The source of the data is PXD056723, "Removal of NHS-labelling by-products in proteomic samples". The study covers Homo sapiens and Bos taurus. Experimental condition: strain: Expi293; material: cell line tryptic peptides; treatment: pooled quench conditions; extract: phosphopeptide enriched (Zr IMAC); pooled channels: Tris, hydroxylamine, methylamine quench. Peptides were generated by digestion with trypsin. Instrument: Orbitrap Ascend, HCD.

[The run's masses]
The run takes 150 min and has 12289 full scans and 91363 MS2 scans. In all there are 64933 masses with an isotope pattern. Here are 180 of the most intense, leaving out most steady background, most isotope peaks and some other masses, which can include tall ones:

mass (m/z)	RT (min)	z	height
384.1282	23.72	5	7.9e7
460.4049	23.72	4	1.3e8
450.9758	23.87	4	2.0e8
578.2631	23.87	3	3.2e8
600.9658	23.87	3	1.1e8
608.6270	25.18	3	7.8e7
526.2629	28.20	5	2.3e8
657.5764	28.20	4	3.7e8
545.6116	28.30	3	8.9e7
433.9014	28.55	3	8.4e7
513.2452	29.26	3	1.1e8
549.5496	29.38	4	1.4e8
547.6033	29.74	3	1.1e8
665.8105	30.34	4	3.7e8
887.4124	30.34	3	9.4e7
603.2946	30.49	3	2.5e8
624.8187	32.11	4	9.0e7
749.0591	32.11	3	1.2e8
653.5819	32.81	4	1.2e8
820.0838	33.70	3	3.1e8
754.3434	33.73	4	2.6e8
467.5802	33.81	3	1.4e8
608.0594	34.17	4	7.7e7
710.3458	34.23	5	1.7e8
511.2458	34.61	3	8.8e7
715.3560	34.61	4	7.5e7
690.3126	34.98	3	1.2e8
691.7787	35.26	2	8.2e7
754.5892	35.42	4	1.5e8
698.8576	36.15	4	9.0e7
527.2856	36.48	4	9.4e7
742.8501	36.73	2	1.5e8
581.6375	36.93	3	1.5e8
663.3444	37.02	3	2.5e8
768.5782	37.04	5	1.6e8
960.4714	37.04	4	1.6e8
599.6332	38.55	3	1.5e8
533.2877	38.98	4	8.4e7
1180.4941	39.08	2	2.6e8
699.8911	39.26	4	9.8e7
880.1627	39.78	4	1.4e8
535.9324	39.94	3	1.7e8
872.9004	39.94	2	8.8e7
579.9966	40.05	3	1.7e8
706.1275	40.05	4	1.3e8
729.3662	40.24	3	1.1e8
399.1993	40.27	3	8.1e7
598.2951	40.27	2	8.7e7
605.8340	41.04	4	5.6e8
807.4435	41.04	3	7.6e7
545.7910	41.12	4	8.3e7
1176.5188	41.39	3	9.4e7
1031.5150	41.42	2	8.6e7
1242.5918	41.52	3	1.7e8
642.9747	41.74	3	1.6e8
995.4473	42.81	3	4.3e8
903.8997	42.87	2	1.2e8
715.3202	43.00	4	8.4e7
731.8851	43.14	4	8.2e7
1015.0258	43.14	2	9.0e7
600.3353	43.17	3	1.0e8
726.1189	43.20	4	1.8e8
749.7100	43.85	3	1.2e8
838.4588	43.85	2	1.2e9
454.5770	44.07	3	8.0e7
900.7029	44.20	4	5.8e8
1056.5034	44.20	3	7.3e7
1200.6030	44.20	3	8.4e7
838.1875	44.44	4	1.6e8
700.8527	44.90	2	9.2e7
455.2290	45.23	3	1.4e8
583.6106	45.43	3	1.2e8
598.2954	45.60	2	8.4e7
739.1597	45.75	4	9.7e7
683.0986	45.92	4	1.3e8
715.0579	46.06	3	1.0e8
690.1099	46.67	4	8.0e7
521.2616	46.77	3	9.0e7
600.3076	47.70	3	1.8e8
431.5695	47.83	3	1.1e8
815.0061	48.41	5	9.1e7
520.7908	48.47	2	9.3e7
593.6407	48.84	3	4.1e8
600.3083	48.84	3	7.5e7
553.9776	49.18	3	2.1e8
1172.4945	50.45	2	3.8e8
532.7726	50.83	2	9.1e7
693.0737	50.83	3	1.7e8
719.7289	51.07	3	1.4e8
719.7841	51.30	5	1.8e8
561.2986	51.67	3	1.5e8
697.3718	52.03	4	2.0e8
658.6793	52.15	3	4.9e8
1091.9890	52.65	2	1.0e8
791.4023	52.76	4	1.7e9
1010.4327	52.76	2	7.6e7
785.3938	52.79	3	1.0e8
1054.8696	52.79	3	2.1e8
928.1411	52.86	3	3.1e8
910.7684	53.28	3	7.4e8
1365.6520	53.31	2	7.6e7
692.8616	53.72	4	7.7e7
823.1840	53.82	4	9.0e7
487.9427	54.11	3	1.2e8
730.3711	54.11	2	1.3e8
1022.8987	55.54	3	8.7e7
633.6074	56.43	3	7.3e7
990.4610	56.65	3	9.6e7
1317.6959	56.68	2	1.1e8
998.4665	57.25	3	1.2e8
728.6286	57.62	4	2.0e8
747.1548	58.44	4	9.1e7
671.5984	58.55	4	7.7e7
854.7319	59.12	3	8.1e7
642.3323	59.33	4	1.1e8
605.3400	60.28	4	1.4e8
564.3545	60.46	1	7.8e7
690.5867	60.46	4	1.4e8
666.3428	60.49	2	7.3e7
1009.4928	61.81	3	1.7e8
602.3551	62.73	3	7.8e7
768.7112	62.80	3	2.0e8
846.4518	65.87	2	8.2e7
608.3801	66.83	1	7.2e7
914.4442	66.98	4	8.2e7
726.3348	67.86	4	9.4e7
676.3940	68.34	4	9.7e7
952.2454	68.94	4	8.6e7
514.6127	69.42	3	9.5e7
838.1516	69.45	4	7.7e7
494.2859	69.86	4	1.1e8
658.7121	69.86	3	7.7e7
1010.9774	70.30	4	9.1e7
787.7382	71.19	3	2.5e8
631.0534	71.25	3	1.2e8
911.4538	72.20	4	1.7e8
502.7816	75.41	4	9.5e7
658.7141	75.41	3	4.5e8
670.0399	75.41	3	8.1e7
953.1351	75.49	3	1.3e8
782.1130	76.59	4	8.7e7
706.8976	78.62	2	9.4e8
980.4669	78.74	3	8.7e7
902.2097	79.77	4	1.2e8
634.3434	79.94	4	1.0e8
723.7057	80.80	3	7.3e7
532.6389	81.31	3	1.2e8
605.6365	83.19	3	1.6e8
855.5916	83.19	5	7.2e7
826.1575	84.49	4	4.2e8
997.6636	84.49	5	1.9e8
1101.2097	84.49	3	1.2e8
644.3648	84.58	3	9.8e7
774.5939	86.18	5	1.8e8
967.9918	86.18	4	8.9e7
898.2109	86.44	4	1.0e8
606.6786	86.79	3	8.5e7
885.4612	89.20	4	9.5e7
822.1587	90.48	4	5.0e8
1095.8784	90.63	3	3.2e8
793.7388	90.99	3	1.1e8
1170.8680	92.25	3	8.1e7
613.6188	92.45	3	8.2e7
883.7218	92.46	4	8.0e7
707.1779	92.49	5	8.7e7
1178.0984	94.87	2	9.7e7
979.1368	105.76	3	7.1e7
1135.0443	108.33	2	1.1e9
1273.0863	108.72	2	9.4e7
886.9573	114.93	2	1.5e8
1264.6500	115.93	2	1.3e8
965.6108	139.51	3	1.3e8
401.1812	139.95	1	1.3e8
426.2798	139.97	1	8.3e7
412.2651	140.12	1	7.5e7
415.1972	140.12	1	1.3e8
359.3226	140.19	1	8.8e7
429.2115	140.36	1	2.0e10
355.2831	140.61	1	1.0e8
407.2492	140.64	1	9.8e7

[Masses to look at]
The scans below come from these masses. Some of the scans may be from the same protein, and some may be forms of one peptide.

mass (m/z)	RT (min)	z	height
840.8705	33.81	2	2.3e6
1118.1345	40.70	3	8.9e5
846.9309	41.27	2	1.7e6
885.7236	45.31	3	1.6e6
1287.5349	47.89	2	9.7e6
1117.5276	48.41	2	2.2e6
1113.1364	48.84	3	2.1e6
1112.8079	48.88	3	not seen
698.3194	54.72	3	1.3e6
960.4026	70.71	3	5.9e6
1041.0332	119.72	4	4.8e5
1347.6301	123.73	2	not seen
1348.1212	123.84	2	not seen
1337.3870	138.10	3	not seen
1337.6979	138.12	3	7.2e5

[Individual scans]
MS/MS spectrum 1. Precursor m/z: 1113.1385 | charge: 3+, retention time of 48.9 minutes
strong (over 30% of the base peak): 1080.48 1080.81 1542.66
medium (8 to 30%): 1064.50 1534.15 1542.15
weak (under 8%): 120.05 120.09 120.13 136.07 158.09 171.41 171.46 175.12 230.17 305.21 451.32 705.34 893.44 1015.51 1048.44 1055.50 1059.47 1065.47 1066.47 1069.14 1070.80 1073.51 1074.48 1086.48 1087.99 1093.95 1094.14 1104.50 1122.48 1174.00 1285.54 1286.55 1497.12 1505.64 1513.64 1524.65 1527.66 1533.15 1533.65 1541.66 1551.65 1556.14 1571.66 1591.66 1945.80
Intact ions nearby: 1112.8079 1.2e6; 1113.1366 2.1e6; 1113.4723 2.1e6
Peptide matches:
#1 [+304.2071]-SGNFGGS[+79.9663]RN[+0.9840]MGGPYGGGNYGPGGSGGSGGYGGR (prob. 0.35)
#2 [+304.2071]-SGNFGGS[+79.9663]RNMGGPYGGGN[+0.9840]YGPGGSGGSGGYGGR (prob. 0.10)
#3 [+304.2071]-S[+79.9663]GNFGGSRNMGGPYGGGNYGPGGSGGSGGYGGR isolated at M+1 (prob. 0.05)
#4 [+304.2071]-SGNFGGS[+79.9663]RNMGGPYGGGNYGPGGSGGSGGYGGR isolated at M+1 (prob. 0.05)
Ion assignments (first sequence): 1080.81 parent-H3PO4+++ isotope | 1080.48 parent-H3PO4+++ | 1534.15 b32-H3PO4++ 2nd isotope | 1533.65 b32-H3PO4++ isotope | 1122.48 y14 | 175.12 y1 | 1066.47 y13 isotope | 1065.47 y13 | 305.21 tag ion | 1533.15 b32-H3PO4++ | 1087.99 b20-H3PO4++ | 1174.00 y26++ | 705.34 b12-H3PO4++ | 1059.47 b19-H3PO4++ | 136.07 immonium Y | 1286.55 y15 isotope | 158.09 y1-NH3 | 1285.54 y15 | 1513.64 y18 | 893.44 b7-H3PO4 | 1048.44 y13-NH3

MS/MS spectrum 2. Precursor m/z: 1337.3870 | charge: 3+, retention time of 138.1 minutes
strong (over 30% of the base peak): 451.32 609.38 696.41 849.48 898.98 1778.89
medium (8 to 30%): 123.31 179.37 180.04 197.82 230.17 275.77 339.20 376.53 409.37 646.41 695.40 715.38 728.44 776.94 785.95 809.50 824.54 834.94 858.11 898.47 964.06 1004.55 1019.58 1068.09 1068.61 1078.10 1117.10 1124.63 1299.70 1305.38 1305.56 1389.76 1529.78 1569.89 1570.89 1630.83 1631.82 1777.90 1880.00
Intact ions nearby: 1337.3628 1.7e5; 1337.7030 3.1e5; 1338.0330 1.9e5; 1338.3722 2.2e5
Peptide matches:
#1 [+304.2071]-SK[+304.2071]S[+79.9663]ATLLYDQPLQVFTGSSSSSDLISGTK[+304.2071] (prob. 0.35)
#2 [+304.2071]-SK[+304.2071]SAT[+79.9663]LLYDQPLQVFTGSSSSSDLISGTK[+304.2071] (prob. 0.30)
#3 [+304.2071]-S[+79.9663]K[+304.2071]SATLLYDQPLQVFTGSSSSSDLISGTK[+304.2071] (prob. 0.20)
Same sequence; the site is what is uncertain.
Ion assignments (first sequence): 696.41 y4 | 1778.89 b10-NH3 | 451.32 y1 | 849.48 b10-H3PO4++ | 609.38 y3 | 1529.78 y13 | 1631.82 y14 isotope | 646.41 b7-H3PO4++ | 1570.89 b9-H3PO4 isotope | 1117.10 b14++ | 695.40 b7++ | 339.20 internal QPL | 1569.89 b9-H3PO4 | 1630.83 y14 | 809.50 y5 | 1777.90 y15 | 1124.63 y8 | 824.54 b2 | 898.47 b10++

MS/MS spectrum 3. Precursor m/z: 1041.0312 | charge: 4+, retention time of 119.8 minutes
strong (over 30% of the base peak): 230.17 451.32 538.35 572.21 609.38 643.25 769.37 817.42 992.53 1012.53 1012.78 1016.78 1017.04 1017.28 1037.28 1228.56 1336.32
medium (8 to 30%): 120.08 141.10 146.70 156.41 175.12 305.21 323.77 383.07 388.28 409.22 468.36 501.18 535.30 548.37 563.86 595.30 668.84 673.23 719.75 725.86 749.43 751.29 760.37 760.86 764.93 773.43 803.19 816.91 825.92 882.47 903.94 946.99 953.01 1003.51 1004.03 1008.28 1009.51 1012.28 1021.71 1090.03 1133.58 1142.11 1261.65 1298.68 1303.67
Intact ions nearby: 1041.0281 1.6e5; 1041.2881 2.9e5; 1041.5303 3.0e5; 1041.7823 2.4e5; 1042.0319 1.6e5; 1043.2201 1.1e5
Peptide matches:
#1 [+304.2071]-IRQEDENFNSLLQNGDILNSS[+79.9663]TEEK[+304.2071]FK[+304.2071] (prob. 0.40)
#2 [+304.2071]-IRQEDENFNSLLQNGDILNS[+79.9663]STEEK[+304.2071]FK[+304.2071] (prob. 0.35)
#3 [+304.2071]-IRQEDENFNSLLQNGDILNSST[+79.9663]EEK[+304.2071]FK[+304.2071] (prob. 0.15)
Same sequence; the site is what is uncertain.
Ion assignments (first sequence): 451.32 y1 | 992.53 y11++ | 817.42 b11-H2O++ isotope | 769.37 b10++ | 725.86 b9++ | 825.92 b11++ | 760.86 b10-NH3++ | 305.21 tag ion | 816.91 b11-H2O++ | 668.84 b8++ | 1303.67 y17-H2O++ | 1003.51 b14++ | 120.08 immonium F | 773.43 y8-H3PO4++ | 760.37 b10-H2O++ | 595.30 b7++

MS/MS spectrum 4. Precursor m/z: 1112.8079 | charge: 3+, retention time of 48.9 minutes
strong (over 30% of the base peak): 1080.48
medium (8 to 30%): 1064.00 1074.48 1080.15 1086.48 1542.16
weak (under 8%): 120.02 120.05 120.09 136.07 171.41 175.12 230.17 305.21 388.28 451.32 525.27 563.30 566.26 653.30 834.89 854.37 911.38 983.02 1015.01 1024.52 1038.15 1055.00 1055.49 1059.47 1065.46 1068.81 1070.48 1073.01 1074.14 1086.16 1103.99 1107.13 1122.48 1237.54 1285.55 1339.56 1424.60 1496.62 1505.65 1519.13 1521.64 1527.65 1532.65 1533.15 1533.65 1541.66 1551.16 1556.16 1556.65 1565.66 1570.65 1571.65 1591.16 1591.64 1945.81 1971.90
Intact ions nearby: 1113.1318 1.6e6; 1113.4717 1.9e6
Peptide matches:
#1 [+304.2071]-SGNFGGS[+79.9663]RNMGGPYGGGNYGPGGSGGSGGYGGR (prob. 0.80)
#2 [+304.2071]-S[+79.9663]GNFGGSRNMGGPYGGGNYGPGGSGGSGGYGGR (prob. 0.05)
Same sequence; the site is what is uncertain.
Ion assignments (first sequence): 1080.48 parent-H3PO4+++ isotope | 1080.15 parent-H3PO4+++ | 1533.65 b32-H3PO4++ 2nd isotope | 1122.48 y14 | 1065.46 y13 | 1107.13 parent-NH3+++ | 1533.15 b32-H3PO4++ isotope | 175.12 y1 | 1571.65 y19 isotope | 305.21 tag ion | 1285.55 y15 | 1570.65 y19 | 1532.65 b32-H3PO4++ | 911.38 y11 | 136.07 immonium Y | 563.30 b3 | 525.27 b8-H3PO4++ | 834.89 b14-H3PO4++ | 566.26 y6 | 653.30 y7 | 854.37 y10

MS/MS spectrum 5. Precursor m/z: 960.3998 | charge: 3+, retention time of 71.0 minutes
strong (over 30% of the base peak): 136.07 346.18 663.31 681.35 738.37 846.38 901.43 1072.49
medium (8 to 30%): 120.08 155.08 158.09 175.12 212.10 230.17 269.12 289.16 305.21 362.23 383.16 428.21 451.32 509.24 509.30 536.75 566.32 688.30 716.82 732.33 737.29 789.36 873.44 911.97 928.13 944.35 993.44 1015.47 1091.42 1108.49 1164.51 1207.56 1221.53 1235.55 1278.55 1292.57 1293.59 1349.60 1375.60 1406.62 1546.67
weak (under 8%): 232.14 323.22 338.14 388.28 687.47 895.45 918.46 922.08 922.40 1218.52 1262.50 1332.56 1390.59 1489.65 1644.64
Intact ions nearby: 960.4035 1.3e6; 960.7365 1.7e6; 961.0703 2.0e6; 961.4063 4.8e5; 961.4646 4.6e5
Peptide matches:
#1 [+304.2071]-GFGDGYNGYGGGPGGGNFGGS[+79.9663]PGYGGGR (prob. 0.99)
Ion assignments: 663.31 y7 | 136.07 immonium Y | 346.18 y4 | 846.38 y10-H3PO4 | 681.35 b4 | 1072.49 b8 | 738.37 b5 | 901.43 b6 | 1015.47 b7 | 1235.55 b9 | 1406.62 b12 | 1349.60 b11 | 789.36 y9-H3PO4 | 688.30 y16-H3PO4++ | 993.44 y11-H3PO4 | 944.35 y10 | 1375.60 y16-H3PO4 | 1164.51 y13-H3PO4 | 1292.57 b10 | 175.12 y1 | 1546.67 y19-H3PO4 | 737.29 y16++ | 509.30 b2 | 305.21 tag ion | 1221.53 y14-H3PO4 | 1207.56 a9 | 383.16 internal PGGGN | 269.12 internal GGGP | 566.32 b3 | 732.33 y8-H3PO4 | 289.16 y3 | 509.24 y5 | 212.10 internal GGP | 158.09 y1-NH3 | 873.44 a6 | 120.08 immonium F | 155.08 internal GP | 1278.55 y15-H3PO4 | 716.82 y17-H3PO4++ | 1091.42 y11 | 362.23 b1 | 232.14 y2 | 1218.52 b9-NH3 | 1489.65 y18-H3PO4 | 1644.64 y19 | 1332.56 b11-NH3

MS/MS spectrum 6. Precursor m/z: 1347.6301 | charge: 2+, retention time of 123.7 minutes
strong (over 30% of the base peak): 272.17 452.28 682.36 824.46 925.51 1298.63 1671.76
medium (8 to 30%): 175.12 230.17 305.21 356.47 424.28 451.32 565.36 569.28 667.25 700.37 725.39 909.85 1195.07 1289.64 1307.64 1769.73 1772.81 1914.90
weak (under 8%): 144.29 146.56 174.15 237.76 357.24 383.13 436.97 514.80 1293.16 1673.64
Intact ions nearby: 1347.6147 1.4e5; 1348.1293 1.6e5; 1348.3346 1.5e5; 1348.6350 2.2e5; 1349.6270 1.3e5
Peptide matches:
#1 [+304.2071]-FIC[+57.0215]VTPTTC[+57.0215]SNTIDLPMS[+79.9663]PR (prob. 0.90)
Ion assignments: 1298.63 parent-H3PO4++ | 272.17 y2 | 682.36 y6-H3PO4 | 925.51 b5 | 824.46 b4 | 1671.76 y15-H3PO4 | 452.28 b1 | 569.28 y5-H3PO4 | 565.36 b2 | 725.39 b3 | 1914.90 b14 | 175.12 y1 | 305.21 tag ion | 1772.81 y16-H3PO4 | 1769.73 y15 | 424.28 a1 | 667.25 y5

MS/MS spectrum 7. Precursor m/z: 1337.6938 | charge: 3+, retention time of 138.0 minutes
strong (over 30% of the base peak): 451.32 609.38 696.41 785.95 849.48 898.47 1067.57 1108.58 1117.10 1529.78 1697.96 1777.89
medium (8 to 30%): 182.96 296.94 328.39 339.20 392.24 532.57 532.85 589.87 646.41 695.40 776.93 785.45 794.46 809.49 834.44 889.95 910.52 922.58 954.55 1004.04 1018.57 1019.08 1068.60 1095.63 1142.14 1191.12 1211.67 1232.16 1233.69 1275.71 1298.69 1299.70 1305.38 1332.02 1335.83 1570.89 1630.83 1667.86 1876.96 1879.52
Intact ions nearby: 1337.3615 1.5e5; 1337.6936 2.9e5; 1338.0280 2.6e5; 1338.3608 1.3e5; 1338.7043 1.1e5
Peptide matches:
#1 [+304.2071]-SK[+304.2071]S[+79.9663]ATLLYDQPLQVFTGSSSSSDLISGTK[+304.2071] isolated at M+1 (prob. 0.40)
#2 [+304.2071]-S[+79.9663]K[+304.2071]SATLLYDQPLQVFTGSSSSSDLISGTK[+304.2071] isolated at M+1 (prob. 0.35)
#3 [+304.2071]-SK[+304.2071]SAT[+79.9663]LLYDQPLQVFTGSSSSSDLISGTK[+304.2071] isolated at M+1 (prob. 0.25)
Same sequence; the site is what is uncertain.
Ion assignments (first sequence): 696.41 y4 | 1529.78 y13 | 609.38 y3 | 1777.89 y15 | 849.48 b10-H3PO4++ | 1067.57 b13++ | 898.47 b10++ | 1697.96 b10-H3PO4 | 451.32 y1 | 1108.58 b14-NH3++ | 1117.10 b14++ | 785.95 b9-H3PO4++ isotope | 1630.83 y14 | 922.58 y6 | 785.45 b9-H3PO4++ | 809.49 y5 | 1299.70 y10 isotope | 834.44 b9++ | 695.40 b7++ | 1876.96 y16 | 646.41 b7-H3PO4++ | 339.20 internal QPL | 1211.67 y9 | 954.55 b12-H3PO4++ | 392.24 b1 | 1667.86 b9 | 1232.16 b16-H2O++ | 1298.69 y10 | 1018.57 b13-H3PO4++ | 589.87 b6-H3PO4++ | 776.93 b8++ | 889.95 b10-NH3++

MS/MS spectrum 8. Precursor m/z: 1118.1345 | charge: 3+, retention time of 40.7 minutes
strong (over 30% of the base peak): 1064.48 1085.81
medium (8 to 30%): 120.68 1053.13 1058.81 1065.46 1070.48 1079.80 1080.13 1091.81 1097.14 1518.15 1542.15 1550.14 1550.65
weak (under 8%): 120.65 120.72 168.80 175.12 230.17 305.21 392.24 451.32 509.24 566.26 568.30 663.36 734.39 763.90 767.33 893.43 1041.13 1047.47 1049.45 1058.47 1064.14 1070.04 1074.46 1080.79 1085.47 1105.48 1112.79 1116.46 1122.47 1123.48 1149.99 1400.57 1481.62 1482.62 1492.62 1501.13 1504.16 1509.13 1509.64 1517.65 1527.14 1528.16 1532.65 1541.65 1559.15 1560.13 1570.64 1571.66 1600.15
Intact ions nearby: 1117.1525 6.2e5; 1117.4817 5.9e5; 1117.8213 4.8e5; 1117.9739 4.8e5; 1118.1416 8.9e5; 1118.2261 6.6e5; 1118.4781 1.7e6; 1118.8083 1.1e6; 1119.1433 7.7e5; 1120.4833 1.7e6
Peptide matches:
#1 [+304.2071]-SGNFGGS[+79.9663]RNM[+15.9949]GGPYGGGNYGPGGSGGSGGYGGR (prob. 0.65)
#2 [+304.2071]-SGNFGGSRNM[+15.9949]GGPY[+79.9663]GGGNYGPGGSGGSGGYGGR (prob. 0.15)
#3 [+304.2071]-S[+79.9663]GNFGGSRNM[+15.9949]GGPYGGGNYGPGGSGGSGGYGGR (prob. 0.05)
Same sequence; the site is what is uncertain.
Ion assignments (first sequence): 1065.46 y13 | 1123.48 y14 isotope | 175.12 y1 | 1122.47 y14 | 392.24 b1 | 305.21 tag ion | 1570.64 y19 | 767.33 y9 | 1085.47 parent-H3PO4+++ | 566.26 y6 | 509.24 y5 | 893.43 b7-H3PO4

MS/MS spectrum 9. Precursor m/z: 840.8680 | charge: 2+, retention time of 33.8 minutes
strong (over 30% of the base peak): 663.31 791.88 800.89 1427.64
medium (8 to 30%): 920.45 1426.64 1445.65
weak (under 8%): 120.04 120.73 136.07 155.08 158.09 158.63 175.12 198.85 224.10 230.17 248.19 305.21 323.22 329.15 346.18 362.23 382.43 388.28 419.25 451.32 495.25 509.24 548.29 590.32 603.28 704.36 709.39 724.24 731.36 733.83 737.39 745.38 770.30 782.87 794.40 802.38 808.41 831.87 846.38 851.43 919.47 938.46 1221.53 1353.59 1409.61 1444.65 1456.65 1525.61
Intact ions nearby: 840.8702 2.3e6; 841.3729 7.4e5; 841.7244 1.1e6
Compared with scan 5, the neutral mass is about 1198.46 Da lighter. The peaks in common include that scan's b1, y1, y4, y5 and y7.
Peptide matches:
#1 [+304.2071]-GGGNFGGS[+79.9663]PGYGGGR (prob. 0.99)
Ion assignments: 791.88 parent-H3PO4++ | 663.31 y7 | 920.45 b8-H3PO4 | 175.12 y1 | 305.21 tag ion | 346.18 y4 | 709.39 a5 | 158.09 y1-NH3 | 590.32 b4 | 136.07 immonium Y | 794.40 b6 | 851.43 b7 | 1221.53 y14-H3PO4 | 846.38 y10-H3PO4 | 362.23 b1 | 737.39 b5 | 419.25 b2 | 509.24 y5 | 831.87 parent-H2O++ | 155.08 internal PG | 329.15 y4-NH3

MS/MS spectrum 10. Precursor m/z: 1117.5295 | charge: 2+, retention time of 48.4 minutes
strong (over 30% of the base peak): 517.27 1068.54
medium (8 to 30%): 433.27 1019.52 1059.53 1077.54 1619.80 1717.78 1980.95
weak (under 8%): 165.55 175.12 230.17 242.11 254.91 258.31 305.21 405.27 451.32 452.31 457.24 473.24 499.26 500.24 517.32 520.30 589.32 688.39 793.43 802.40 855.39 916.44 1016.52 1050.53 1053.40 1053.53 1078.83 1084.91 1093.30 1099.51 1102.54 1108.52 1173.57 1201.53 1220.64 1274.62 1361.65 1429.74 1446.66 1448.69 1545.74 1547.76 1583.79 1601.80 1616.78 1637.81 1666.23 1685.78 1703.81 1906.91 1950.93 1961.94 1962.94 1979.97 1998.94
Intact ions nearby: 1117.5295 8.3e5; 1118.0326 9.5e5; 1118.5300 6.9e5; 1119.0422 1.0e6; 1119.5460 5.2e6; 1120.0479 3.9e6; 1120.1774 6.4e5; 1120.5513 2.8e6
Peptide matches:
#1 [+304.2071]-QSS[+79.9663]VSSTASVNLGDPGSTR (prob. 0.98)
Ion assignments: 517.27 y5 | 1068.54 parent-H3PO4++ | 1619.80 b14-H3PO4 | 433.27 b1 | 1717.78 b14 | 175.12 y1 | 688.39 b4-H3PO4 | 1448.69 y15 | 1108.52 parent-H2O++ | 1703.81 y18-H3PO4 | 589.32 b3-H3PO4 | 500.24 y5-NH3 | 499.26 y5-H2O | 305.21 tag ion | 916.44 y9 | 1547.76 y16 | 520.30 b2 | 1274.62 y13 | 1220.64 b10-H3PO4 | 802.40 y8 | 405.27 a1 | 1961.94 b18-H3PO4 | 1102.54 y11 | 242.11 internal PGS | 1361.65 y14 | 1201.53 b9-H2O | 1173.57 y12 | 1545.74 b12 | 855.39 b5-H2O | 1616.78 y17-H3PO4

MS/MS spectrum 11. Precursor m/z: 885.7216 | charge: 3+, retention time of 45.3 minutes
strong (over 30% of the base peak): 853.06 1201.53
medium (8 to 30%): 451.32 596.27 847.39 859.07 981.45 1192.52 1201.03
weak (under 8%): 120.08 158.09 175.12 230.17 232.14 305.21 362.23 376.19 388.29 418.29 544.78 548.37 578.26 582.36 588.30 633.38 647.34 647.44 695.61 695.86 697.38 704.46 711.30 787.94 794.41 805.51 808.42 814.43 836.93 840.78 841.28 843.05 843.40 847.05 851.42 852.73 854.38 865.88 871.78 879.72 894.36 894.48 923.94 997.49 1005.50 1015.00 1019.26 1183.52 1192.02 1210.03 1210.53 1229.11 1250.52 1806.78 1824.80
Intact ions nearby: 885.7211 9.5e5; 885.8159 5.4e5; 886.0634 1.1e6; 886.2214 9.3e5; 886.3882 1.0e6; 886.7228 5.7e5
Peptide matches:
#1 [+304.2071]-GGGGNFGPGPGSNFRGGS[+79.9663]DGYGSGR (prob. 0.75)
#2 [+304.2071]-GGGGNFGPGPGS[+79.9663]NFRGGSDGYGSGR (prob. 0.15)
Same sequence; the site is what is uncertain.
Ion assignments (first sequence): 853.06 parent-H3PO4+++ | 596.27 y6 | 981.45 b19-H3PO4++ | 120.08 immonium F | 851.42 b7 | 175.12 y1 | 305.21 tag ion | 647.34 b5 | 794.41 b6 | 879.72 parent-H2O+++ | 894.36 y10-H3PO4 | 711.30 y7 | 376.19 y4 | 1192.02 b24-H3PO4++ | 923.94 b18-H3PO4++ | 158.09 y1-NH3 | 578.26 y6-H2O | 1005.50 b9 | 232.14 y2 | 362.23 b1

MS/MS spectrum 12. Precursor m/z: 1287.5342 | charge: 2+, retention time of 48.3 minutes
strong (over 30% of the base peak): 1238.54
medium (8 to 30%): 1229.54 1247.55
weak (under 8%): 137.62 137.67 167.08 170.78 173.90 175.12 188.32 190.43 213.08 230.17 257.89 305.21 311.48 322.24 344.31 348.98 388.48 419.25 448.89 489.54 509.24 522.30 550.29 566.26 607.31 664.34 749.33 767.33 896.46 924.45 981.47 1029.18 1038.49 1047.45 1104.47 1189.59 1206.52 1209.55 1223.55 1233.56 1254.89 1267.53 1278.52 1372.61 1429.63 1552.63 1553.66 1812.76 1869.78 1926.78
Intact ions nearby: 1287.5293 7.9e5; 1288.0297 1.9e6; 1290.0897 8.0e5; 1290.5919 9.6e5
Peptide matches:
#1 [+304.2071]-NMGGPYGGGNYGPGGS[+79.9663]GGSGGYGGR (prob. 0.70)
#2 [+304.2071]-NMGGPYGGGNYGPGGSGGS[+79.9663]GGYGGR (prob. 0.25)
Same sequence; the site is what is uncertain.
Ion assignments (first sequence): 1238.54 parent-H3PO4++ | 419.25 b1 | 1104.47 y14-H3PO4 | 566.26 y6 | 664.34 b4 | 1047.45 y13-H3PO4 | 550.29 b2 | 1372.61 b11 | 607.31 b3 | 1278.52 parent-H2O++ | 1429.63 b12 | 1209.55 b10 | 1552.63 y19-H3PO4 | 1812.76 y21-H3PO4 | 1038.49 b8 | 896.46 a6 | 1926.78 y23-H3PO4 | 749.33 y9-H2O | 767.33 y9 | 924.45 b6 | 1267.53 y15-H3PO4 | 1869.78 y22-H3PO4 | 175.12 y1 | 509.24 y5 | 522.30 a2 | 981.47 b7 | 305.21 tag ion

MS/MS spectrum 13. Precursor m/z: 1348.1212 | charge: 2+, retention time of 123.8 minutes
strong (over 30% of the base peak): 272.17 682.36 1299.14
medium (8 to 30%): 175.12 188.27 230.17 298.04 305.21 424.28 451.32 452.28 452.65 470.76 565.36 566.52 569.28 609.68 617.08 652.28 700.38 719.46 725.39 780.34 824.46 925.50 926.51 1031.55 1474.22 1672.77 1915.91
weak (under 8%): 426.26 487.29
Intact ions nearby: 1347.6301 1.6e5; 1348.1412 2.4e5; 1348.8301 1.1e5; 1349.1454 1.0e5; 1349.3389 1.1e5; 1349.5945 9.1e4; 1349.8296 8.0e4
Compared with scan 6, this peptide measures about 0.98 Da heavier. The peaks in common include that scan's b1, b2, b3, b4, b5, y1 and y2. Moved by the same mass: that scan's b14 to 1915.91.
Peptide matches:
#1 [+304.2071]-FIC[+57.0215]VTPTTC[+57.0215]SN[+0.9840]TIDLPMS[+79.9663]PR (prob. 0.70)
#2 [+304.2071]-FIC[+57.0215]VTPTTC[+57.0215]SNTIDLPMS[+79.9663]PR isolated at M+1 (prob. 0.20)
The 1 Da shift has two readings: isotope or deamidation.
Ion assignments (first sequence): 1299.14 parent-H3PO4++ | 272.17 y2 | 682.36 y6-H3PO4 | 452.28 b1 | 565.36 b2 | 824.46 b4 | 725.39 b3 | 926.51 b5 isotope | 925.50 b5 | 305.21 tag ion | 424.28 a1 | 1915.91 b14 | 780.34 y6 | 569.28 y5-H3PO4 | 175.12 y1

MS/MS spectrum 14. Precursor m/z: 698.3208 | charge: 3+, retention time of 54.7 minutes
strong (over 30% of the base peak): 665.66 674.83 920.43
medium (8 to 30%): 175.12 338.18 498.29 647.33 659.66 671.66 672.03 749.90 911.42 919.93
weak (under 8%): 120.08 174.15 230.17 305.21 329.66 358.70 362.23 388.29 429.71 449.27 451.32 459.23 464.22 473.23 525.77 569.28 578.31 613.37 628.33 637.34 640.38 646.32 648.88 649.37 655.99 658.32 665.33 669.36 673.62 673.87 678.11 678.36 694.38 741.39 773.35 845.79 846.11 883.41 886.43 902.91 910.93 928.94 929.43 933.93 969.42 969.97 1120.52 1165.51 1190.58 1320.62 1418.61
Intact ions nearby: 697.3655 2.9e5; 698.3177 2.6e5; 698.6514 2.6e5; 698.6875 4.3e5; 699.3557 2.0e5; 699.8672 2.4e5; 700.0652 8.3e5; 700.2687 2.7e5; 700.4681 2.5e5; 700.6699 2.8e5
Peptide matches:
#1 [+304.2071]-GSES[+79.9663]PNSFLDQESRR (prob. 0.99)
Ion assignments: 665.66 parent-H3PO4+++ | 674.83 y11++ | 647.33 b4-H3PO4 | 338.18 y5++ | 175.12 y1 | 120.08 immonium F | 773.35 y6-NH3 | 578.31 b3 | 886.43 y7-NH3 | 910.93 b14-H3PO4++ | 305.21 tag ion | 1320.62 b10-H3PO4 | 362.23 b1 | 658.32 y5-NH3 | 1120.52 y9-NH3 | 329.66 y5-NH3++ | 449.27 b2 | 569.28 y9++ | 525.77 y8++ | 1418.61 b10

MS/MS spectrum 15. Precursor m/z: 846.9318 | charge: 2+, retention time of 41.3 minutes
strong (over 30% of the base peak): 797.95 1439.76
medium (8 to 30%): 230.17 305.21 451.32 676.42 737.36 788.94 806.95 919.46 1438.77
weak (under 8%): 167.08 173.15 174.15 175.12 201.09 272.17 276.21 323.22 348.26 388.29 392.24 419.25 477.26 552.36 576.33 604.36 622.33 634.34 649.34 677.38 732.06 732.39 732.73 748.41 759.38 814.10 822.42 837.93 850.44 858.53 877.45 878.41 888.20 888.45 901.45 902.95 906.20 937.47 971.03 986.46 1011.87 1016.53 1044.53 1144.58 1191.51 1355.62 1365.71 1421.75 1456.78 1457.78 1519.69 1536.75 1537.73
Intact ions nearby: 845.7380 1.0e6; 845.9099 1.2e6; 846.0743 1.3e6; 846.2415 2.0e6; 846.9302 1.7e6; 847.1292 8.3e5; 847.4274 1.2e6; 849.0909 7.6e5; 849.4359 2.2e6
Peptide matches:
#1 [+304.2071]-STEDLS[+79.9663]PQK[+304.2071] (prob. 0.99)
Ion assignments: 797.95 parent-H3PO4++ | 676.42 y3 | 451.32 y1 | 919.46 b6-H3PO4 | 737.36 b4 | 305.21 tag ion | 858.53 y5-H3PO4 | 850.44 b5 | 392.24 b1 | 622.33 b3 | 1144.58 b8-H3PO4 | 837.93 parent-H2O++

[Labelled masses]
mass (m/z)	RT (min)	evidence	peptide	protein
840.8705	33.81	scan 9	[+304.2071]-GGGNFGGS[+79.9663]PGYGGGR	HNRNPA2B1
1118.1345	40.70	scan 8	[+304.2071]-SGNFGGS[+79.9663]RNM[+15.9949]GGPYGGGNYGPGGSGGSGGYGGR (site uncertain)	HNRNPA2B1
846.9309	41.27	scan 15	[+304.2071]-STEDLS[+79.9663]PQK[+304.2071]	ERBIN
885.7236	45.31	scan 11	[+304.2071]-GGGGNFGPGPGSNFRGGS[+79.9663]DGYGSGR (site uncertain)	HNRNPA2B1
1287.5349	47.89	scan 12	[+304.2071]-NMGGPYGGGNYGPGGS[+79.9663]GGSGGYGGR (site uncertain)	HNRNPA2B1
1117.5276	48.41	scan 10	[+304.2071]-QSS[+79.9663]VSSTASVNLGDPGSTR	ERBIN
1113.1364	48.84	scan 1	[+304.2071]-SGNFGGS[+79.9663]RN[+0.9840]MGGPYGGGNYGPGGSGGSGGYGGR (only a guess)	HNRNPA2B1, if the peptide is right
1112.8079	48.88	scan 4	[+304.2071]-SGNFGGS[+79.9663]RNMGGPYGGGNYGPGGSGGSGGYGGR (site uncertain)	HNRNPA2B1
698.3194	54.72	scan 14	[+304.2071]-GSES[+79.9663]PNSFLDQESRR	CNK3/IPCEF1 (or a close relative)
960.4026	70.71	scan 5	[+304.2071]-GFGDGYNGYGGGPGGGNFGGS[+79.9663]PGYGGGR	HNRNPA2B1
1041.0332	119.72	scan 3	[+304.2071]-IRQEDENFNSLLQNGDILNSS[+79.9663]TEEK[+304.2071]FK[+304.2071] (site uncertain)	ERBIN
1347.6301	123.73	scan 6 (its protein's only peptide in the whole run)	[+304.2071]-FIC[+57.0215]VTPTTC[+57.0215]SNTIDLPMS[+79.9663]PR	STAT3 (rests on one peptide)
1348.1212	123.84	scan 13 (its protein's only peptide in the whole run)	[+304.2071]-FIC[+57.0215]VTPTTC[+57.0215]SN[+0.9840]TIDLPMS[+79.9663]PR (uncertain)	STAT3 (rests on one peptide)
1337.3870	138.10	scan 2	[+304.2071]-SK[+304.2071]S[+79.9663]ATLLYDQPLQVFTGSSSSSDLISGTK[+304.2071] (site uncertain)	ERBIN
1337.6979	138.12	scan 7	[+304.2071]-SK[+304.2071]S[+79.9663]ATLLYDQPLQVFTGSSSSSDLISGTK[+304.2071] isolated at M+1 (site uncertain)	ERBIN

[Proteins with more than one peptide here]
- Scans 2, 3, 7, 10 and 15: 4 peptides of Erbin (ERBIN, Q96RT1). These scans cover residues 695-721, 852-860, 913-941 and 1077-1095 of its 1412 residues.
- Scans 4, 5, 8, 9, 11 and 12: 5 peptides of Heterogeneous nuclear ribonucleoproteins A2/B1 (HNRNPA2B1, P22626). These scans cover residues 214-266 and 318-350 of its 353 residues. Scan 1 may belong here too.